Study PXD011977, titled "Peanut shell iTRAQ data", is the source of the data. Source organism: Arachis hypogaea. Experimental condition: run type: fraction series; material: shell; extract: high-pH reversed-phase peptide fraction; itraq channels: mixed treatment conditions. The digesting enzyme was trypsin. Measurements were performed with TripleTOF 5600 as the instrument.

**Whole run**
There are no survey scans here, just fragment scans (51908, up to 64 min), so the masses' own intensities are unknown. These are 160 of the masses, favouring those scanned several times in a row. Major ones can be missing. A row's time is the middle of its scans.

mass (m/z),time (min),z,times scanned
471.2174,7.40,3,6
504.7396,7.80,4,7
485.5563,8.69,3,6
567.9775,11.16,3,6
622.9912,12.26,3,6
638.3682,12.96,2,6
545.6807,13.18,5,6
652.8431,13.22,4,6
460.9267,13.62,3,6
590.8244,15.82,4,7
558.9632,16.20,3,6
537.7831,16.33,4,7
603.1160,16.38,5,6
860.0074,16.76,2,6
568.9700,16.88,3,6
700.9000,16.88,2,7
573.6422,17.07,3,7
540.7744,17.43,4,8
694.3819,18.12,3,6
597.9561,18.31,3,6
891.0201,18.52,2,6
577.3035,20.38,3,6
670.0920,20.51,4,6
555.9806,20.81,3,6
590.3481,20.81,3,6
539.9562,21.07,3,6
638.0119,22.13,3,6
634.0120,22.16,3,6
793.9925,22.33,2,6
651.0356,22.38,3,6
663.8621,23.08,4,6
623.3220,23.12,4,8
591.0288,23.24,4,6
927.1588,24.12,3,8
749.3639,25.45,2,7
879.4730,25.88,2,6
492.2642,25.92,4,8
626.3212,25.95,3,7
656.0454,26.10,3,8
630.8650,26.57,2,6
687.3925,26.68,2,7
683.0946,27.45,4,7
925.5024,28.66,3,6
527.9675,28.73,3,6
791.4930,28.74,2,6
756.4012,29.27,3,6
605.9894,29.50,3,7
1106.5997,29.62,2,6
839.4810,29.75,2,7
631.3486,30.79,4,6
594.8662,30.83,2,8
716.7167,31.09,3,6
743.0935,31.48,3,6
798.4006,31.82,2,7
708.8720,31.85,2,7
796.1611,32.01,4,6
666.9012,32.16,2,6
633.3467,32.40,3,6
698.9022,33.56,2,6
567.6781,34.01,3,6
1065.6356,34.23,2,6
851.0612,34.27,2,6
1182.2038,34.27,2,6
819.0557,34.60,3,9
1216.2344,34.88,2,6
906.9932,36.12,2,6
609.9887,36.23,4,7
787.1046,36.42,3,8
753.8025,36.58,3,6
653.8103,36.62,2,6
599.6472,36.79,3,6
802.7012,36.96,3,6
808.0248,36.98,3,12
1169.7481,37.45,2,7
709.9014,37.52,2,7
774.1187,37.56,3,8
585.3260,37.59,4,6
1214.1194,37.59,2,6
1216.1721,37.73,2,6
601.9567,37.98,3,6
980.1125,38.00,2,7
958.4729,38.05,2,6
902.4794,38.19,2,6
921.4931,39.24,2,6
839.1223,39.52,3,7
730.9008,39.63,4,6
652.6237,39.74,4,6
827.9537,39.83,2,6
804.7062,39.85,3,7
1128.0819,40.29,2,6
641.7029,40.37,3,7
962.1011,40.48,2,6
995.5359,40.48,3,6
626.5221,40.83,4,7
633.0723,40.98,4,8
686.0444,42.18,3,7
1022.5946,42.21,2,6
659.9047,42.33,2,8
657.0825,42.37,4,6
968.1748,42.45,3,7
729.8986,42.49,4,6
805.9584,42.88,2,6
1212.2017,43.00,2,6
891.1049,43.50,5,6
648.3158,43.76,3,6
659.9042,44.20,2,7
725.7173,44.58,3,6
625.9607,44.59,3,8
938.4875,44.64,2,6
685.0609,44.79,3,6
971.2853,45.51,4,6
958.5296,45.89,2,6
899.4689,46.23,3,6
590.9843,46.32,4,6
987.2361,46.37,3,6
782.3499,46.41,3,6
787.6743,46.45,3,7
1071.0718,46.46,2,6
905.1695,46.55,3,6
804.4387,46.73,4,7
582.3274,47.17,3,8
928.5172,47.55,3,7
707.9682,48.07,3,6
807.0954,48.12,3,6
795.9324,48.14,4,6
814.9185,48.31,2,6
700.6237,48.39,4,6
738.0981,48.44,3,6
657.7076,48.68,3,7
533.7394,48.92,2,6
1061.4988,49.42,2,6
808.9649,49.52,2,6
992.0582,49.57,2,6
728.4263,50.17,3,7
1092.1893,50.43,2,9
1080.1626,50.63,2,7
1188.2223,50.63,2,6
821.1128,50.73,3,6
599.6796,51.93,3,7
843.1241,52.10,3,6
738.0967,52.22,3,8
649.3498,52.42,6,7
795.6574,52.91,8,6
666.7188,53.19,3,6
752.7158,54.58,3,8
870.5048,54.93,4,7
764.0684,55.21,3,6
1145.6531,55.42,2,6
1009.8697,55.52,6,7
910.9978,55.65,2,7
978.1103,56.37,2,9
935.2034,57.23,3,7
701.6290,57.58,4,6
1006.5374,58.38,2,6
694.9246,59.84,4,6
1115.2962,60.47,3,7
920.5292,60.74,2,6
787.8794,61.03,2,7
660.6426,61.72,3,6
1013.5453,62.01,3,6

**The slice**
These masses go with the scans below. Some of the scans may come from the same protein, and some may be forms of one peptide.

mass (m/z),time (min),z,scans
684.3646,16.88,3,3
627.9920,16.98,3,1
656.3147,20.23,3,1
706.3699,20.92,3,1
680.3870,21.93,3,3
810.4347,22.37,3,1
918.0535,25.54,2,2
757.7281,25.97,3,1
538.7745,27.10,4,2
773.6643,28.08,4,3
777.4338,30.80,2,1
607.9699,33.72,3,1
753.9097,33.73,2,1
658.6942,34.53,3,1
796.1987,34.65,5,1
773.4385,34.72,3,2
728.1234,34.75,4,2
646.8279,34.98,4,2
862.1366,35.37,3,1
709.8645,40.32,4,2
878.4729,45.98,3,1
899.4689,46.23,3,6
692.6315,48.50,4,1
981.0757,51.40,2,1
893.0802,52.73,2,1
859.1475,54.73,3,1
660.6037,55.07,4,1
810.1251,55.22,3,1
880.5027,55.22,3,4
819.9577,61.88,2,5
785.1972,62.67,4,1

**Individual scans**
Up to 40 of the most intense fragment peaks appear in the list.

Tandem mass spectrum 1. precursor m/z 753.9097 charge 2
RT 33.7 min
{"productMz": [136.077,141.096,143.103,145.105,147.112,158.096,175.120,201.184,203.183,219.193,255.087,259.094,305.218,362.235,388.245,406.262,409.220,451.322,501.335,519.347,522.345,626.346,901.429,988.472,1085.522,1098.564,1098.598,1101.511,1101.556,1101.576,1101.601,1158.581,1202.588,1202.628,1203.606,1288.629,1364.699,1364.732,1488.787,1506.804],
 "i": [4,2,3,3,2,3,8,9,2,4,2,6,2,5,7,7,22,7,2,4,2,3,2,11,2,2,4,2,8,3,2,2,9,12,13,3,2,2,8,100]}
Plausible peptides:
1. [+304.2054]-TISTYIDSFR [confident]
Fragment matches:
175.12: y1
409.22: y3
901.43: y7
988.47: y8
1101.56: y9
406.26: b1
519.35: b2
1098.60: b7
501.34: b2-18
1506.80: p
136.08: imm Y

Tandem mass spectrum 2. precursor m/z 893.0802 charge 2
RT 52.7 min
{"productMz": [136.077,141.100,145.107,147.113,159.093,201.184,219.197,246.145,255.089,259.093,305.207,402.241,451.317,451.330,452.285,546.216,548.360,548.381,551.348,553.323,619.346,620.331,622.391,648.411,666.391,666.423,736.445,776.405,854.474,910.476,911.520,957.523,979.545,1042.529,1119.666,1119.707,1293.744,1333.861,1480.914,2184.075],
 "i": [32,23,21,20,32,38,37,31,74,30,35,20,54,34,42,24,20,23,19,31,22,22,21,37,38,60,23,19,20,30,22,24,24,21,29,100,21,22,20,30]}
Plausible peptides:
1. [+304.2054]-FTLPPFLTLK[+304.2054] [fairly confident]
Fragment matches:
451.32: y1
1119.71: y7
1333.86: y9
452.29: b1
553.32: b2
666.42: b3
551.35: y7-18^2+
648.41: b3-18

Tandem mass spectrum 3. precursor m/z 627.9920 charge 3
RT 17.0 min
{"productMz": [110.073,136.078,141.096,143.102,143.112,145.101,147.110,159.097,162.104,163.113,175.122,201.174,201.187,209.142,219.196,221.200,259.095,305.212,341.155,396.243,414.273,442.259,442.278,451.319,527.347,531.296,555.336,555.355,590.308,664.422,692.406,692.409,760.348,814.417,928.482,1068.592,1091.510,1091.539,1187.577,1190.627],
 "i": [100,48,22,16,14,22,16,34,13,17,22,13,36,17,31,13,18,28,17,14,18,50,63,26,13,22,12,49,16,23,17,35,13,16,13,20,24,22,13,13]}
Plausible peptides:
1. [+304.2054]-HLHVYNWPGGELR [confident]
Fragment matches:
531.30: y5
814.42: y7
1091.54: y9
442.28: b1
555.36: b2
692.41: b3
396.24: b4^2+
1068.59: b6
414.27: a1
664.42: a3
110.07: imm H
136.08: imm Y
305.21: whole tag

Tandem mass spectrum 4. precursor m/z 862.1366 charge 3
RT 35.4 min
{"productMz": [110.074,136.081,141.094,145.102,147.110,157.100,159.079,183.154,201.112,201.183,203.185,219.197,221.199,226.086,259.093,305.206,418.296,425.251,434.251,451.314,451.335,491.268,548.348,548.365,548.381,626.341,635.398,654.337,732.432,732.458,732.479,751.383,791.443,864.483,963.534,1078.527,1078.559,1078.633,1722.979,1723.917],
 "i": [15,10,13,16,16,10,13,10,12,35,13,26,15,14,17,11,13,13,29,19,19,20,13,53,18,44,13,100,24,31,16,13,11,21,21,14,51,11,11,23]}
Plausible peptides:
1. [+304.2054]-EGYPLVDIMTGENEPSPK[+304.2054] [confident]
Fragment matches:
451.31: y1
548.37: y2
635.40: y3
732.46: y4
434.25: b1
491.27: b2
654.34: b3
751.38: b4
864.48: b5
963.53: b6
1078.56: b7
626.34: a3

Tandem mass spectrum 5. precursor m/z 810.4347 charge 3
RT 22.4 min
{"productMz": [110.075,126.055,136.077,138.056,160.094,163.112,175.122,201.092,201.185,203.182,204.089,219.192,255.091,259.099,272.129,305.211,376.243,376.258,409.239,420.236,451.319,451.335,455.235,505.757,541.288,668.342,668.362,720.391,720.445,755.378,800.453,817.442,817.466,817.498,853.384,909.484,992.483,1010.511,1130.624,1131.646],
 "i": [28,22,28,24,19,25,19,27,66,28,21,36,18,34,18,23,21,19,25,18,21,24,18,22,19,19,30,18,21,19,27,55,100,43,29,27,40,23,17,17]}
Plausible peptides:
1. [+304.2054]-AYESATTAAEAELPPTHPIR [fairly confident]
Fragment matches:
175.12: y1
817.47: y7
409.24: y7^2+
1130.62: y10
376.24: b1
668.36: b3
755.38: b4
800.45: y7-17
1010.51: b7-18
136.08: imm Y
305.21: whole tag

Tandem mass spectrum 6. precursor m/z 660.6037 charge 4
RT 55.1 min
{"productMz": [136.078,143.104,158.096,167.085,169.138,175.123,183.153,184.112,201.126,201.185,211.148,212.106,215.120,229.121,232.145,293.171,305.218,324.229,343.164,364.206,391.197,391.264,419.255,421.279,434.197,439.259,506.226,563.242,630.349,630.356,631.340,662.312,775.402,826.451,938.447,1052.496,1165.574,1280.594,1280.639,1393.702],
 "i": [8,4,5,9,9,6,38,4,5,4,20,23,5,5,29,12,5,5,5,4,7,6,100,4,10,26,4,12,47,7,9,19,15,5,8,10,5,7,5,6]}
Plausible peptides:
1. [+304.2054]-NPNPVPIPLIDINYLVESDGR [confident]
Fragment matches:
232.15: y2
434.20: y4
563.24: y5
662.31: y6
775.40: y7
938.45: y8
1052.50: y9
1165.57: y10
1280.59: y11
1393.70: y12
419.26: b1
630.35: b3
391.26: a1
324.23: int(IPL)
391.20: int(INY)
421.28: int(PIPL)
506.23: int(DINY)
136.08: imm Y

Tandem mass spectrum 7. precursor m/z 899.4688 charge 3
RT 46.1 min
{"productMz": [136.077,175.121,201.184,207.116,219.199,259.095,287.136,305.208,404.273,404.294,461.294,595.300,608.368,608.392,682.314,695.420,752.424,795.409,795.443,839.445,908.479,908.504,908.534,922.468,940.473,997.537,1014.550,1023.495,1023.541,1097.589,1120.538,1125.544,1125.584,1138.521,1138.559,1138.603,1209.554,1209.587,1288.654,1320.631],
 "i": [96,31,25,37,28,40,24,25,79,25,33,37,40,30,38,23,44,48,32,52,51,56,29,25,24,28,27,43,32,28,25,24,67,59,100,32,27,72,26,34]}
Plausible peptides: not identified

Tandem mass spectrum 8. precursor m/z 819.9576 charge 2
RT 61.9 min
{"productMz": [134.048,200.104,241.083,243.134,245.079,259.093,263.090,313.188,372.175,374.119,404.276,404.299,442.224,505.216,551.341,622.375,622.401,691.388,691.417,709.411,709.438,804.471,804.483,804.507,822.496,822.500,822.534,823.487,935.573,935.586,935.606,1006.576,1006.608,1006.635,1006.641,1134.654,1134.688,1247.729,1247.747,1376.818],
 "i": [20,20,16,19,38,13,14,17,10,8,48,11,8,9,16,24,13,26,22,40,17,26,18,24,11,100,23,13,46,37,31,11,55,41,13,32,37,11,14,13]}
Plausible peptides:
1. [+304.2054]-VFASIIAQLEED [confident]
Fragment matches:
263.09: y2
505.22: y4
404.28: b1
551.34: b2
622.38: b3
709.41: b4
822.50: b5
935.59: b6
1006.64: b7
1134.69: b8
1247.75: b9
1376.82: b10
245.08: y2-18
374.12: y3-18
691.42: b4-18
804.48: b5-18
200.10: int(AQ)
241.08: int(EE-18)
243.13: int(LE)
259.09: int(EE)
313.19: int(IAQ)
372.18: int(LEE)

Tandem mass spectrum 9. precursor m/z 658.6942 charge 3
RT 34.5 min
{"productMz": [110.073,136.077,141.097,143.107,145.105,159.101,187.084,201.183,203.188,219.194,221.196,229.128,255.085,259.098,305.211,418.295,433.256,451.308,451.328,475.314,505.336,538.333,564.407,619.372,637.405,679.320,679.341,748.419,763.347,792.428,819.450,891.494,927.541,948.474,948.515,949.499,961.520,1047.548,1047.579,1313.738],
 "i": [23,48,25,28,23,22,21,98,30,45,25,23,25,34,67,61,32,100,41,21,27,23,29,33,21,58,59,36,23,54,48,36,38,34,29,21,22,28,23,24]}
Plausible peptides:
1. [+304.2054]-LSNEAEVFESLK[+304.2054] [confident]
Fragment matches:
564.41: y2
927.54: y5
418.30: b1
505.34: b2
619.37: b3
748.42: b4
819.45: b5
1047.55: b7
305.21: whole tag

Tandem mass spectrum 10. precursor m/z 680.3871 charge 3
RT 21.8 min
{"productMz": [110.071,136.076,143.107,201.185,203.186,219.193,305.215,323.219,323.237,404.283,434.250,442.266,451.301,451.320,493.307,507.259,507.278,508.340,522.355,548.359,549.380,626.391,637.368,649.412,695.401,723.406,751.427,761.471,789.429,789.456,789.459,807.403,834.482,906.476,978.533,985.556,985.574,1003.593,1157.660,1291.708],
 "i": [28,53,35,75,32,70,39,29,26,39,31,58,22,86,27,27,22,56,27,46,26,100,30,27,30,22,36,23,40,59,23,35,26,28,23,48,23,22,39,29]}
Plausible peptides:
1. [+304.2054]-HLAYLTATLNEGK[+304.2054] [confident]
Fragment matches:
451.32: y1
508.34: y2
751.43: y4
442.27: b1
626.39: b3
789.46: b4
1003.59: b6
985.57: b6-18
1157.66: b8-18
110.07: imm H
136.08: imm Y
305.22: whole tag

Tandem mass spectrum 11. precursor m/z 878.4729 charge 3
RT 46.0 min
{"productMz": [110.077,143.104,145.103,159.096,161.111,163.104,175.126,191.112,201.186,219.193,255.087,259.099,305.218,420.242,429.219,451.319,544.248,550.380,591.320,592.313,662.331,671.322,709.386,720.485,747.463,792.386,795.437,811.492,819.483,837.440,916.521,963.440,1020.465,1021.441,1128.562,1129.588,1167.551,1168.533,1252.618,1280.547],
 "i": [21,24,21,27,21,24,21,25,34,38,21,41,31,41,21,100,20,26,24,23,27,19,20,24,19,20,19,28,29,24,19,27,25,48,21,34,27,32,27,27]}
Plausible peptides:
1. [+304.2054]-DGNAEGNGFLLLDSDFNVK[+304.2054] [fairly confident]
Fragment matches:
451.32: y1
550.38: y2
811.49: y4
1128.56: y7
420.24: b1
662.33: b4

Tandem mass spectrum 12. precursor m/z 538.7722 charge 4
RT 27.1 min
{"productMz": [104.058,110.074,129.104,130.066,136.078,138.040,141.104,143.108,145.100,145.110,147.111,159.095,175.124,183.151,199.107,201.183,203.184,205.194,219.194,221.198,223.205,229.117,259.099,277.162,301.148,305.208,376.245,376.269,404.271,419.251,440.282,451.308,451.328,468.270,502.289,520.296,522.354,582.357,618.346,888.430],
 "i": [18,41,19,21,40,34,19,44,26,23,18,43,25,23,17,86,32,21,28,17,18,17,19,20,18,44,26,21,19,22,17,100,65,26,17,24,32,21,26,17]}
Plausible peptides: unknown

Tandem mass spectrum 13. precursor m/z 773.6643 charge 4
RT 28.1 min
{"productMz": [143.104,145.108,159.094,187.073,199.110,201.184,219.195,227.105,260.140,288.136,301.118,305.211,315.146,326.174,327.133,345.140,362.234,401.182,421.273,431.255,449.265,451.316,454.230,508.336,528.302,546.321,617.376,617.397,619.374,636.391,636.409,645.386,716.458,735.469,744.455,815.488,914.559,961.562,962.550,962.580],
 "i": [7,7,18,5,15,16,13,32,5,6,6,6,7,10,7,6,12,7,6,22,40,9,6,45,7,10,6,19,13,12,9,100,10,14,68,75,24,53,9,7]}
Plausible peptides:
1. [+304.2054]-GSPVVAVGEDGQTWQTDVPEVQGK[+304.2054] [confident]
Fragment matches:
451.32: y1
508.34: y2
636.39: y3
735.47: y4
961.56: y6
362.23: b1
449.27: b2
546.32: b3
645.39: b4
744.46: b5
815.49: b6
914.56: b7
619.37: y3-17
431.26: b2-18
528.30: b3-18
421.27: a2
716.46: a5
260.14: int(TW-28)
288.14: int(TW)
315.15: int(WQ)
345.14: int(QTD)
454.23: int(PEVQ)
159.09: imm W
305.21: whole tag

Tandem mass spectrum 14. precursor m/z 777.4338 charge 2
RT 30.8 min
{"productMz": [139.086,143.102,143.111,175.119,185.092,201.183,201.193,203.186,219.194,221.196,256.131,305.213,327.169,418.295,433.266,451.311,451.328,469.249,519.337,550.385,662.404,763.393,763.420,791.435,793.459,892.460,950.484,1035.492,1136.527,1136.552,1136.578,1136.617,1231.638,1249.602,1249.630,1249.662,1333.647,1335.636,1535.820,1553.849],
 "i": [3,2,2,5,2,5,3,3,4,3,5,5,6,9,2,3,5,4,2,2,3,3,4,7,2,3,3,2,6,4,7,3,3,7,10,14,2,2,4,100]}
Plausible peptides:
1. [+304.2054]-LTEDEINFIR [confident]
Fragment matches:
175.12: y1
662.40: y5
791.44: y6
1035.49: y8
1136.55: y9
418.30: b1
519.34: b2
763.42: b4
892.46: b5
1249.63: b8-17
1553.85: p
305.21: whole tag

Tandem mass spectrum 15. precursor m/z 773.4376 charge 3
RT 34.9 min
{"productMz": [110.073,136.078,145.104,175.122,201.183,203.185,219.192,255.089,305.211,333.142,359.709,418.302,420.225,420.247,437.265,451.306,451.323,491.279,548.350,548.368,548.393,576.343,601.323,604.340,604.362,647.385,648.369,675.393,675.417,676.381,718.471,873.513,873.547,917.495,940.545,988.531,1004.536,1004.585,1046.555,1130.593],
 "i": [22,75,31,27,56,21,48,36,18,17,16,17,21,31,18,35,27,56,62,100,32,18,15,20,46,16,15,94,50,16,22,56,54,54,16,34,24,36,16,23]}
Plausible peptides:
1. [+304.2054]-DAIAVVMYTSGSTGLPK[+304.2054] [confident]
Fragment matches:
451.32: y1
548.37: y2
718.47: y4
576.34: y9^2+
420.25: b1
491.28: b2
604.36: b3
675.39: b4
873.55: b6
1004.59: b7
333.14: int(TSGS)
136.08: imm Y

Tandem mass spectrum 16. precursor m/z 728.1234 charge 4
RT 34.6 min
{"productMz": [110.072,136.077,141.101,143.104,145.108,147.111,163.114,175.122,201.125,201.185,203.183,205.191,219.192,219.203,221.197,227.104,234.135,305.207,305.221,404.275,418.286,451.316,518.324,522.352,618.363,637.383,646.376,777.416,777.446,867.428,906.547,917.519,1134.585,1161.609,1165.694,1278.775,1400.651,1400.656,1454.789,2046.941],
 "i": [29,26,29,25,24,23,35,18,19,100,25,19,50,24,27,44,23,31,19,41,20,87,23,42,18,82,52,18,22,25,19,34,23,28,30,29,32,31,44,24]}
Plausible peptides:
1. [+304.2054]-VNQMIEDHEPFEGESLLDAK[+304.2054] [confident]
Fragment matches:
451.32: y1
522.35: y2
637.38: y3
404.28: b1
518.32: b2
646.38: b3
777.42: b4
1134.59: b7
1400.66: b9
2046.94: b15
110.07: imm H

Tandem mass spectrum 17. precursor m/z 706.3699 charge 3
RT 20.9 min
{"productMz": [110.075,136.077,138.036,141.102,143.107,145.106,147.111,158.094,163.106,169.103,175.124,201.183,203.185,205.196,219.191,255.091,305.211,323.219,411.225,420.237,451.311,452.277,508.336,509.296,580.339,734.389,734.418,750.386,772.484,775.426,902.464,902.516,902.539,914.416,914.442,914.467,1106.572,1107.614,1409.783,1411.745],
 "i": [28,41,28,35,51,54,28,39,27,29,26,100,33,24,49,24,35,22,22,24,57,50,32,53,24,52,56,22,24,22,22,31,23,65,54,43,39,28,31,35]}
Plausible peptides:
1. [+304.2054]-FGPQPAMAVPPAQQMSR [fairly confident]
Fragment matches:
914.44: y8
452.28: b1
509.30: b2
734.42: b4
902.52: b6
158.09: y1-17
305.21: whole tag

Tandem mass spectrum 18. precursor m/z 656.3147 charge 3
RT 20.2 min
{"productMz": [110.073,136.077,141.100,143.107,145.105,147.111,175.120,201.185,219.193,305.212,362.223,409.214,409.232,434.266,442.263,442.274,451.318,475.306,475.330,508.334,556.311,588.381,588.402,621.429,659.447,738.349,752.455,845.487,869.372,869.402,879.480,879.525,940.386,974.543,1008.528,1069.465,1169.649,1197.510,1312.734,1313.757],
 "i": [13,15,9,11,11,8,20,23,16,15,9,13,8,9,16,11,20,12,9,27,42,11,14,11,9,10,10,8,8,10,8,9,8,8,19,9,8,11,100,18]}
Plausible peptides:
1. [+304.2054]-HNLTQEAMDVDSFR [confident]
Fragment matches:
175.12: y1
409.21: y3
738.35: y6
869.37: y7
1069.47: y9
1197.51: y10
442.27: b1
556.31: b2
110.07: imm H
305.21: whole tag

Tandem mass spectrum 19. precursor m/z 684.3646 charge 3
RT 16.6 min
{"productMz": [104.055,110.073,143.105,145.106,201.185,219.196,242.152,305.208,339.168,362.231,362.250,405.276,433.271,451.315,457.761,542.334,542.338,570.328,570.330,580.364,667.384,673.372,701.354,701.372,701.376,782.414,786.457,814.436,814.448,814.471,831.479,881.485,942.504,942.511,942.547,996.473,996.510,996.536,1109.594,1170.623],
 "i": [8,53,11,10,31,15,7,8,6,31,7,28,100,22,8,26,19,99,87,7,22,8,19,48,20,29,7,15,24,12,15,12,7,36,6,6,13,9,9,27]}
Plausible peptides:
1. [+304.2054]-GAHMLQIDVDSEK[+304.2054] [confident]
Fragment matches:
451.32: y1
580.36: y2
667.38: y3
782.41: y4
881.49: y5
996.51: y6
1109.59: y7
362.23: b1
433.27: b2
570.33: b3
701.37: b4
814.45: b5
942.51: b6
1170.62: b8
405.28: a2
542.33: a3
673.37: a4
786.46: a5
104.06: imm M
110.07: imm H

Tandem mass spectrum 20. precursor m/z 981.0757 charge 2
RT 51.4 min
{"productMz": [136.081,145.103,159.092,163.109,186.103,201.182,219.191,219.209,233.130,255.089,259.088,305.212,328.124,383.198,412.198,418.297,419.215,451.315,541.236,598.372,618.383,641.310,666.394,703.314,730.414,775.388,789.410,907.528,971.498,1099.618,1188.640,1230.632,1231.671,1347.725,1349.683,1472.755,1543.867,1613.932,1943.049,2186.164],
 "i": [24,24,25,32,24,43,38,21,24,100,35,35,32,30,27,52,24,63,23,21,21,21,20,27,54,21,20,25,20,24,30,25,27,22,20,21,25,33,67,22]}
Plausible peptides:
1. [+304.2054]-IAELNSAIDGVSAQLR [fairly confident]
Fragment matches:
730.41: y7
1230.63: y12
1472.76: y14
418.30: b1
1231.67: b9
1099.62: b8-17
305.21: whole tag

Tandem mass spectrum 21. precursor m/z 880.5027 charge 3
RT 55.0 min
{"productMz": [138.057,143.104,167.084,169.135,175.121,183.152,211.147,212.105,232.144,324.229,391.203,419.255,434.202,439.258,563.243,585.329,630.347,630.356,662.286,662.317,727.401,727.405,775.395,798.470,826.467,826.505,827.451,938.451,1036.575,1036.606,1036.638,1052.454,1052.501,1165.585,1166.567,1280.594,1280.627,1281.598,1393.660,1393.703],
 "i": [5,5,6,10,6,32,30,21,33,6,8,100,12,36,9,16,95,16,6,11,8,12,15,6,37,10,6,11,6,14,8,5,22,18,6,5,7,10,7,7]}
The same neutral mass as scan 6, in a different charge state and at about the same time. Shared peaks include scan 6's y4, y5, y6, y7, y8, y9, y10 and y12.
Plausible peptides:
1. [+304.2054]-NPNPVPIPLIDINYLVESDGR [confident]
Fragment matches:
175.12: y1
232.14: y2
434.20: y4
563.24: y5
662.32: y6
775.40: y7
938.45: y8
1052.50: y9
1165.59: y10
1280.63: y11
1393.70: y12
419.26: b1
630.36: b3
727.41: b4
826.47: b5
1036.61: b7
211.15: int(PI)
212.11: int(PN)
324.23: int(IPL)
439.26: int(PLID)

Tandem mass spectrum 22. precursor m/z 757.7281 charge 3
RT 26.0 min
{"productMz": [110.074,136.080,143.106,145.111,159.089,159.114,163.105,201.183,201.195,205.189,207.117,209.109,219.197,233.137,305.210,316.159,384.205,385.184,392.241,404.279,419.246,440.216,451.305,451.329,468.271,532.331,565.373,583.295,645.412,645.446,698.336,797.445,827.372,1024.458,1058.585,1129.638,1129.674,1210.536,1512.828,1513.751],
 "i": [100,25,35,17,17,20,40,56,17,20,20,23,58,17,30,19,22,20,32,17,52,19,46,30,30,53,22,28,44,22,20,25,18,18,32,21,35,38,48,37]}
Plausible peptides:
1. [+304.2054]-YN[+0.9840]DENTVSFVTMNK[+304.2054] [tentative]
Fragment matches:
797.45: y4
468.27: b1
583.30: b2
698.34: b3
827.37: b4
1024.46: b6-18
1210.54: b8-18
305.21: whole tag

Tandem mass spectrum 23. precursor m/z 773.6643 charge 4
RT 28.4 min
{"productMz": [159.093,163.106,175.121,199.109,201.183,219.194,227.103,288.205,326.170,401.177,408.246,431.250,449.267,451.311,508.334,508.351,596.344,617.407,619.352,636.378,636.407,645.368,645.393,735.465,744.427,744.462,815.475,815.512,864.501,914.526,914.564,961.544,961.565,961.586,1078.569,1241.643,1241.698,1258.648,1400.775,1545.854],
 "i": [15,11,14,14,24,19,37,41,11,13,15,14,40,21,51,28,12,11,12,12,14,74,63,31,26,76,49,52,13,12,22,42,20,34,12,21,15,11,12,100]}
Same precursor as scan 13 and at about the same time. Shared peaks include that scan's b2, b4, b5, b7, y1, y2, y4 and y6.
Plausible peptides:
1. [+304.2054]-GSPVVAVGEDGQTWQTDVPEVQGK[+304.2054] [fairly confident]
Fragment matches:
451.31: y1
508.33: y2
636.41: y3
735.47: y4
864.50: y5
961.57: y6
449.27: b2
645.39: b4
744.46: b5
914.56: b7
431.25: b2-18
326.17: int(VPE)
159.09: imm W

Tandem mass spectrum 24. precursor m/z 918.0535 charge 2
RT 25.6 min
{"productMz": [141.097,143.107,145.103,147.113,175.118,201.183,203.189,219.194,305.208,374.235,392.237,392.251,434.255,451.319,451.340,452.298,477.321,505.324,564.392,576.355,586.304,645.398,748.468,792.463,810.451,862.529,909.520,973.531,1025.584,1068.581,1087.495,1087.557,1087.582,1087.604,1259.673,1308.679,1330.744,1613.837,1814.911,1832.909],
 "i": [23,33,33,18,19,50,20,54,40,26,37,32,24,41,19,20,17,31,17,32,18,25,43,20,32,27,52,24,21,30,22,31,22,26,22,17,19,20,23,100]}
Plausible peptides:
1. [+304.2054]-SIASFYNPSLK[+304.2054] [confident]
Fragment matches:
451.32: y1
564.39: y2
862.53: y5
1025.58: y6
1259.67: y8
1330.74: y9
392.25: b1
505.32: b2
576.36: b3
810.45: b5
973.53: b6
1087.58: b7
645.40: b4-18
792.46: b5-18
909.52: p-17^2+
305.21: whole tag

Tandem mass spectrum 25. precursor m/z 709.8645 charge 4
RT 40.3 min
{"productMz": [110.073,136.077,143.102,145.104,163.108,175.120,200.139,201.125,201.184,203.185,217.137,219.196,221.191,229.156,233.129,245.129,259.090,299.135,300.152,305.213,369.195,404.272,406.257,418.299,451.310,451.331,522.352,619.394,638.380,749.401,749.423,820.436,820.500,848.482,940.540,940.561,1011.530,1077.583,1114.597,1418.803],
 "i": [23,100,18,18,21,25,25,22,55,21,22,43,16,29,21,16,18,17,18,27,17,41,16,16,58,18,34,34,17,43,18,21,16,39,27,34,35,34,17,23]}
Plausible peptides:
1. [+304.2054]-TTGGQVYYYYPFSALSDPAK[+304.2054] [fairly confident]
Fragment matches:
451.31: y1
522.35: y2
619.39: y3
406.26: b1
749.40: b5
848.48: b6
1011.53: b7
136.08: imm Y

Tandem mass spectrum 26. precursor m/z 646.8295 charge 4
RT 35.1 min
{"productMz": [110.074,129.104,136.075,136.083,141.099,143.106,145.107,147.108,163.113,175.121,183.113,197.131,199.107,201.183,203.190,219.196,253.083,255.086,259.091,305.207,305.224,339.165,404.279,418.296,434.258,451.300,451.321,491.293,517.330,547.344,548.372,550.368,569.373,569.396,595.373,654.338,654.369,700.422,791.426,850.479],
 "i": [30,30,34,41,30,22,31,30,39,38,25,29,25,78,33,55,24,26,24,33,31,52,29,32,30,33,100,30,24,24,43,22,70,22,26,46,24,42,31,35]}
The same neutral mass as scan 4, at another charge and at about the same time. Shared peaks include that scan's b1, b3, y1 and y2.
Plausible peptides:
1. [+304.2054]-EGYPLVDIMTGENEPSPK[+304.2054] [tentative]
Fragment matches:
451.32: y1
548.37: y2
434.26: b1
654.34: b3
136.08: imm Y

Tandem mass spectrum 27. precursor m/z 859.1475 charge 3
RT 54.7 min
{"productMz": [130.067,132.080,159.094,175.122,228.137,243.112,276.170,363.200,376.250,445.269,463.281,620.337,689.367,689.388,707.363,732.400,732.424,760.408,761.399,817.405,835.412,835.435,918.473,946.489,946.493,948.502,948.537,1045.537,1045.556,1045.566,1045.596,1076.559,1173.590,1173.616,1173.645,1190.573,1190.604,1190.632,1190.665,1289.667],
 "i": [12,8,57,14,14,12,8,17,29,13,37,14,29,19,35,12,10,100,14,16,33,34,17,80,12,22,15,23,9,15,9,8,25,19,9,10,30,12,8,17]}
Plausible peptides:
1. [+304.2054]-ASPEAWVQLVNQLQSGSLSTR [confident]
Fragment matches:
175.12: y1
276.17: y2
363.20: y3
620.34: y6
707.36: y7
835.44: y8
948.50: y9
1076.56: y10
1190.60: y11
1289.67: y12
376.25: b1
463.28: b2
689.37: b4
760.41: b5
946.49: b6
1045.57: b7
1173.62: b8
817.41: y8-18
1173.59: y11-17
445.27: b2-18
732.42: a5
159.09: imm W

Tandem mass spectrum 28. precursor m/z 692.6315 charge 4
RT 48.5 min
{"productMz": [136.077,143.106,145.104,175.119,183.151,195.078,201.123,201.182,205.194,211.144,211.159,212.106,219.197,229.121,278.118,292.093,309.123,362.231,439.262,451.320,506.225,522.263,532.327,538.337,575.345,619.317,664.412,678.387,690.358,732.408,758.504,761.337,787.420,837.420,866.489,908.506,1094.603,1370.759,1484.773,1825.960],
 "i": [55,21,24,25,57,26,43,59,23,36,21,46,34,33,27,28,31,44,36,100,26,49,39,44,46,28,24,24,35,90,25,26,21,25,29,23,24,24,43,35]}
Plausible peptides:
1. NPNPVPIPLIDINYLVESDGRK[+304.2054] [fairly confident]
Fragment matches:
451.32: y1
866.49: y5
1094.60: y7
1370.76: y9
1484.77: y10
1825.96: y13
212.11: b2
522.26: b5
619.32: b6
732.41: b7
195.08: b2-17
309.12: b3-17
211.14: int(PI)
506.23: int(DINY)
136.08: imm Y

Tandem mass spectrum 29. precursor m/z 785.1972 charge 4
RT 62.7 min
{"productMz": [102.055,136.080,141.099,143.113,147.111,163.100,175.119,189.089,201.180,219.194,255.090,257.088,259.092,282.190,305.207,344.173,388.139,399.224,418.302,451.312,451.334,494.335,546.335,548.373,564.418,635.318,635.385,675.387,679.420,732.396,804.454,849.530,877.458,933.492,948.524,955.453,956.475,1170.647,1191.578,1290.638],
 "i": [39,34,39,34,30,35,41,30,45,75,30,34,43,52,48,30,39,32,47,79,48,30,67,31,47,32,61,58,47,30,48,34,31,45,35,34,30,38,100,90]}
Plausible peptides:
1. [+42.0106]-AK[+304.2054]EEEEEVPAILVLASSFGIDIK[+304.2054] [fairly confident]
Fragment matches:
451.31: y1
679.42: y3
849.53: y5
1170.65: y8
675.39: b3
804.45: b4
933.49: b5
1191.58: b7
1290.64: b8
399.22: int(GIDI)
494.34: int(PAILV)
102.06: imm E

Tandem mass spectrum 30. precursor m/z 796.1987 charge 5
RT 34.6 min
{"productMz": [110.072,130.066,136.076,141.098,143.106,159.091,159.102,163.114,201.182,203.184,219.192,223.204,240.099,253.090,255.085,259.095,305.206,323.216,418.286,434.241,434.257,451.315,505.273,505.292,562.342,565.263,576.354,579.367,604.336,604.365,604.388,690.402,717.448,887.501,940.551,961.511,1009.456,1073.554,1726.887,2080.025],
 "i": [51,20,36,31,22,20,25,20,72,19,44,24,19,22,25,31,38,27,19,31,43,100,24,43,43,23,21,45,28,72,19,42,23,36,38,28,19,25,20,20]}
Plausible peptides:
1. [+304.2054]-EAVLEDGQAAHATEVHDWGNFVDDDIMQQK[+304.2054] [fairly confident]
Fragment matches:
451.32: y1
579.37: y2
434.26: b1
505.29: b2
604.37: b3
717.45: b4
961.51: b6
1726.89: b14
1009.46: b25^3+
562.34: y2-17
690.40: y3-17
110.07: imm H
159.09: imm W

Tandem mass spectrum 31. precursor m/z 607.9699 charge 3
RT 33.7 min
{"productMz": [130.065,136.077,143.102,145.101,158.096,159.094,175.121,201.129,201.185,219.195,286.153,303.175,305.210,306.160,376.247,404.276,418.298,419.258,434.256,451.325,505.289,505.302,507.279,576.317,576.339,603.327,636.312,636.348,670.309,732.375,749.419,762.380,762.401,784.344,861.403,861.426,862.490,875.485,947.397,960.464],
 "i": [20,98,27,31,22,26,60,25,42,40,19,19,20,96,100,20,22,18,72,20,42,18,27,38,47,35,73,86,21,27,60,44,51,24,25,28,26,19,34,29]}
Plausible peptides:
1. [+304.2054]-EAAADLYDTFDMR [confident]
Fragment matches:
175.12: y1
306.16: y2
784.34: y6
947.40: y7
434.26: b1
505.29: b2
576.34: b3
762.40: b5
875.49: b6
158.10: y1-17
136.08: imm Y

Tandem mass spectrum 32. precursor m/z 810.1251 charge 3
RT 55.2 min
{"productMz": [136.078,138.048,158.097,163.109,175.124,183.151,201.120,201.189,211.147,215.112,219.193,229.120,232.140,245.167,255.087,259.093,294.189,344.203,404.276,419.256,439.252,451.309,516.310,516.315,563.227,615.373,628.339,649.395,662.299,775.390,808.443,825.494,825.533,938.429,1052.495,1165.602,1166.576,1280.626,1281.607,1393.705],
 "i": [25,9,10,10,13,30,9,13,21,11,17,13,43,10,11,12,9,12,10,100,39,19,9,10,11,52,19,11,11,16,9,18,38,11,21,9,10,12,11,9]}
Compared with scan 6, the neutral mass is about 211.03 Da lighter. Shared peaks include that scan's b1, y2, y6, y7, y9 and y12.
Plausible peptides:
1. [+304.2054]-NPVPIPLIDINYLVESDGR [confident]
Fragment matches:
232.14: y2
662.30: y6
775.39: y7
1052.50: y9
1165.60: y10
1280.63: y11
1393.71: y12
419.26: b1
516.31: b2
615.37: b3
215.11: y2-17
229.12: int(ID)
439.25: int(PLID)
649.40: int(PIPLID)
136.08: imm Y

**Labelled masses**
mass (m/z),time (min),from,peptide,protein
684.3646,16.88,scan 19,[+304.2054]-GAHMLQIDVDSEK[+304.2054],Methanethiol oxidase (A0A444ZBQ0)
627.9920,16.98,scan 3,[+304.2054]-HLHVYNWPGGELR,Methanethiol oxidase (A0A444ZBQ0)
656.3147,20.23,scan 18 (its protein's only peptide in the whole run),[+304.2054]-HNLTQEAMDVDSFR,Pseudouridine synthase I TruA alpha/beta domain-containing protein (A0A445AVI6) (rests on one peptide)
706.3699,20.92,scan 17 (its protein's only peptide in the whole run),[+304.2054]-FGPQPAMAVPPAQQMSR,PLAC8 family protein (A0A444Z8L0) (rests on one peptide)
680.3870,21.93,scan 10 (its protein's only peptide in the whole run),[+304.2054]-HLAYLTATLNEGK[+304.2054],Dolichyl-diphosphooligosaccharide--protein glycosyltransferase subunit 1 (A0A445CDB6) (rests on one peptide)
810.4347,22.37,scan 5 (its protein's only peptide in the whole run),[+304.2054]-AYESATTAAEAELPPTHPIR,14-3-3 domain-containing protein (A0A445ACY5) (rests on one peptide)
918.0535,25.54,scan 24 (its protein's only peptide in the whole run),[+304.2054]-SIASFYNPSLK[+304.2054],aminocyclopropanecarboxylate oxidase (A0A445CAG0) (rests on one peptide)
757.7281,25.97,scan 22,[+304.2054]-YN[+0.9840]DENTVSFVTMNK[+304.2054] (only a guess),"Elongation factor 1-gamma (A0A445EF60), if the peptide is right"
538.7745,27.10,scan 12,unknown,-
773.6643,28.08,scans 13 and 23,[+304.2054]-GSPVVAVGEDGQTWQTDVPEVQGK[+304.2054],Methanethiol oxidase (A0A444ZBQ0)
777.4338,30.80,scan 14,[+304.2054]-LTEDEINFIR,Nicotinate phosphoribosyltransferase (A0A445ETV9)
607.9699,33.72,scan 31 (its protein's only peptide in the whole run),[+304.2054]-EAAADLYDTFDMR,DEAD-box ATP-dependent RNA helicase 21 (A0A445AYA8) (rests on one peptide)
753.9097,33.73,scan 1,[+304.2054]-TISTYIDSFR,aspartate--tRNA ligase (A0A445CWQ9)
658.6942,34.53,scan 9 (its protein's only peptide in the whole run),[+304.2054]-LSNEAEVFESLK[+304.2054],Glycosyltransferase 61 catalytic domain-containing protein (A0A445ANY6) (rests on one peptide)
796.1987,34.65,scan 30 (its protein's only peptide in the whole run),[+304.2054]-EAVLEDGQAAHATEVHDWGNFVDDDIMQQK[+304.2054],Ubiquitin thioesterase (A0A445BB38) (rests on one peptide)
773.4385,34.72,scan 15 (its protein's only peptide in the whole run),[+304.2054]-DAIAVVMYTSGSTGLPK[+304.2054],AMP-dependent synthetase/ligase domain-containing protein (A0A445BMM9) (rests on one peptide)
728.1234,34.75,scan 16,[+304.2054]-VNQMIEDHEPFEGESLLDAK[+304.2054],Elongation factor 1-gamma (A0A445EF60)
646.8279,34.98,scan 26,[+304.2054]-EGYPLVDIMTGENEPSPK[+304.2054] (uncertain),"Nicotinate phosphoribosyltransferase (A0A445ETV9), if the peptide is right"
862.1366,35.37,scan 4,[+304.2054]-EGYPLVDIMTGENEPSPK[+304.2054],Nicotinate phosphoribosyltransferase (A0A445ETV9)
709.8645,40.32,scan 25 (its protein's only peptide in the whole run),[+304.2054]-TTGGQVYYYYPFSALSDPAK[+304.2054],Protein transport protein Sec24-like (A0A444XVN1) (rests on one peptide)
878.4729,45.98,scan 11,[+304.2054]-DGNAEGNGFLLLDSDFNVK[+304.2054],Methanethiol oxidase (A0A444ZBQ0)
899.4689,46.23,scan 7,unknown,-
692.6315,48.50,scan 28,NPNPVPIPLIDINYLVESDGRK[+304.2054],Water stress and hypersensitive response domain-containing protein (A0A445C427)
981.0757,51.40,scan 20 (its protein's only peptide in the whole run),[+304.2054]-IAELNSAIDGVSAQLR,Uncharacterized protein (A0A444WUZ7) (rests on one peptide)
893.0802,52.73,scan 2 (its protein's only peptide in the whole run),[+304.2054]-FTLPPFLTLK[+304.2054],(S)-2-hydroxy-acid oxidase (A0A445CHH2) (rests on one peptide)
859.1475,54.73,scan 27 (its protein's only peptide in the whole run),[+304.2054]-ASPEAWVQLVNQLQSGSLSTR,beta-glucosidase (A0A444YE88) (rests on one peptide)
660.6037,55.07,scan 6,[+304.2054]-NPNPVPIPLIDINYLVESDGR,Water stress and hypersensitive response domain-containing protein (A0A445C427)
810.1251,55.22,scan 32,[+304.2054]-NPVPIPLIDINYLVESDGR,Water stress and hypersensitive response domain-containing protein (A0A445C427)
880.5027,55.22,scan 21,[+304.2054]-NPNPVPIPLIDINYLVESDGR,Water stress and hypersensitive response domain-containing protein (A0A445C427)
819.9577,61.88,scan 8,[+304.2054]-VFASIIAQLEED,Acetylornithine deacetylase (A0A444ZAW8)
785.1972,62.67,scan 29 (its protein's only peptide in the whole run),[+42.0106]-AK[+304.2054]EEEEEVPAILVLASSFGIDIK[+304.2054],glyoxylate reductase (NADP(+)) (A0A445BP65) (rests on one peptide)

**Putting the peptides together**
- Scans 3, 11, 13, 19 and 23: 4 peptides of Methanethiol oxidase (Ahy_B04g069106, A0A444ZBQ0). These scans cover residues 162-180, 233-245, 384-407 and 447-459 of its 498 residues.
- Scans 4 and 14: 2 peptides of Nicotinate phosphoribosyltransferase (Ahy_A01g003656, A0A445ETV9). These scans cover residues 78-87 and 438-455 of its 578 residues. Scan 26 may belong here too.
- Scans 6, 21, 28 and 32: 3 peptides of Water stress and hypersensitive response domain-containing protein (Ahy_A07g031510, A0A445C427). These scans cover residues 83-104 of its 324 residues.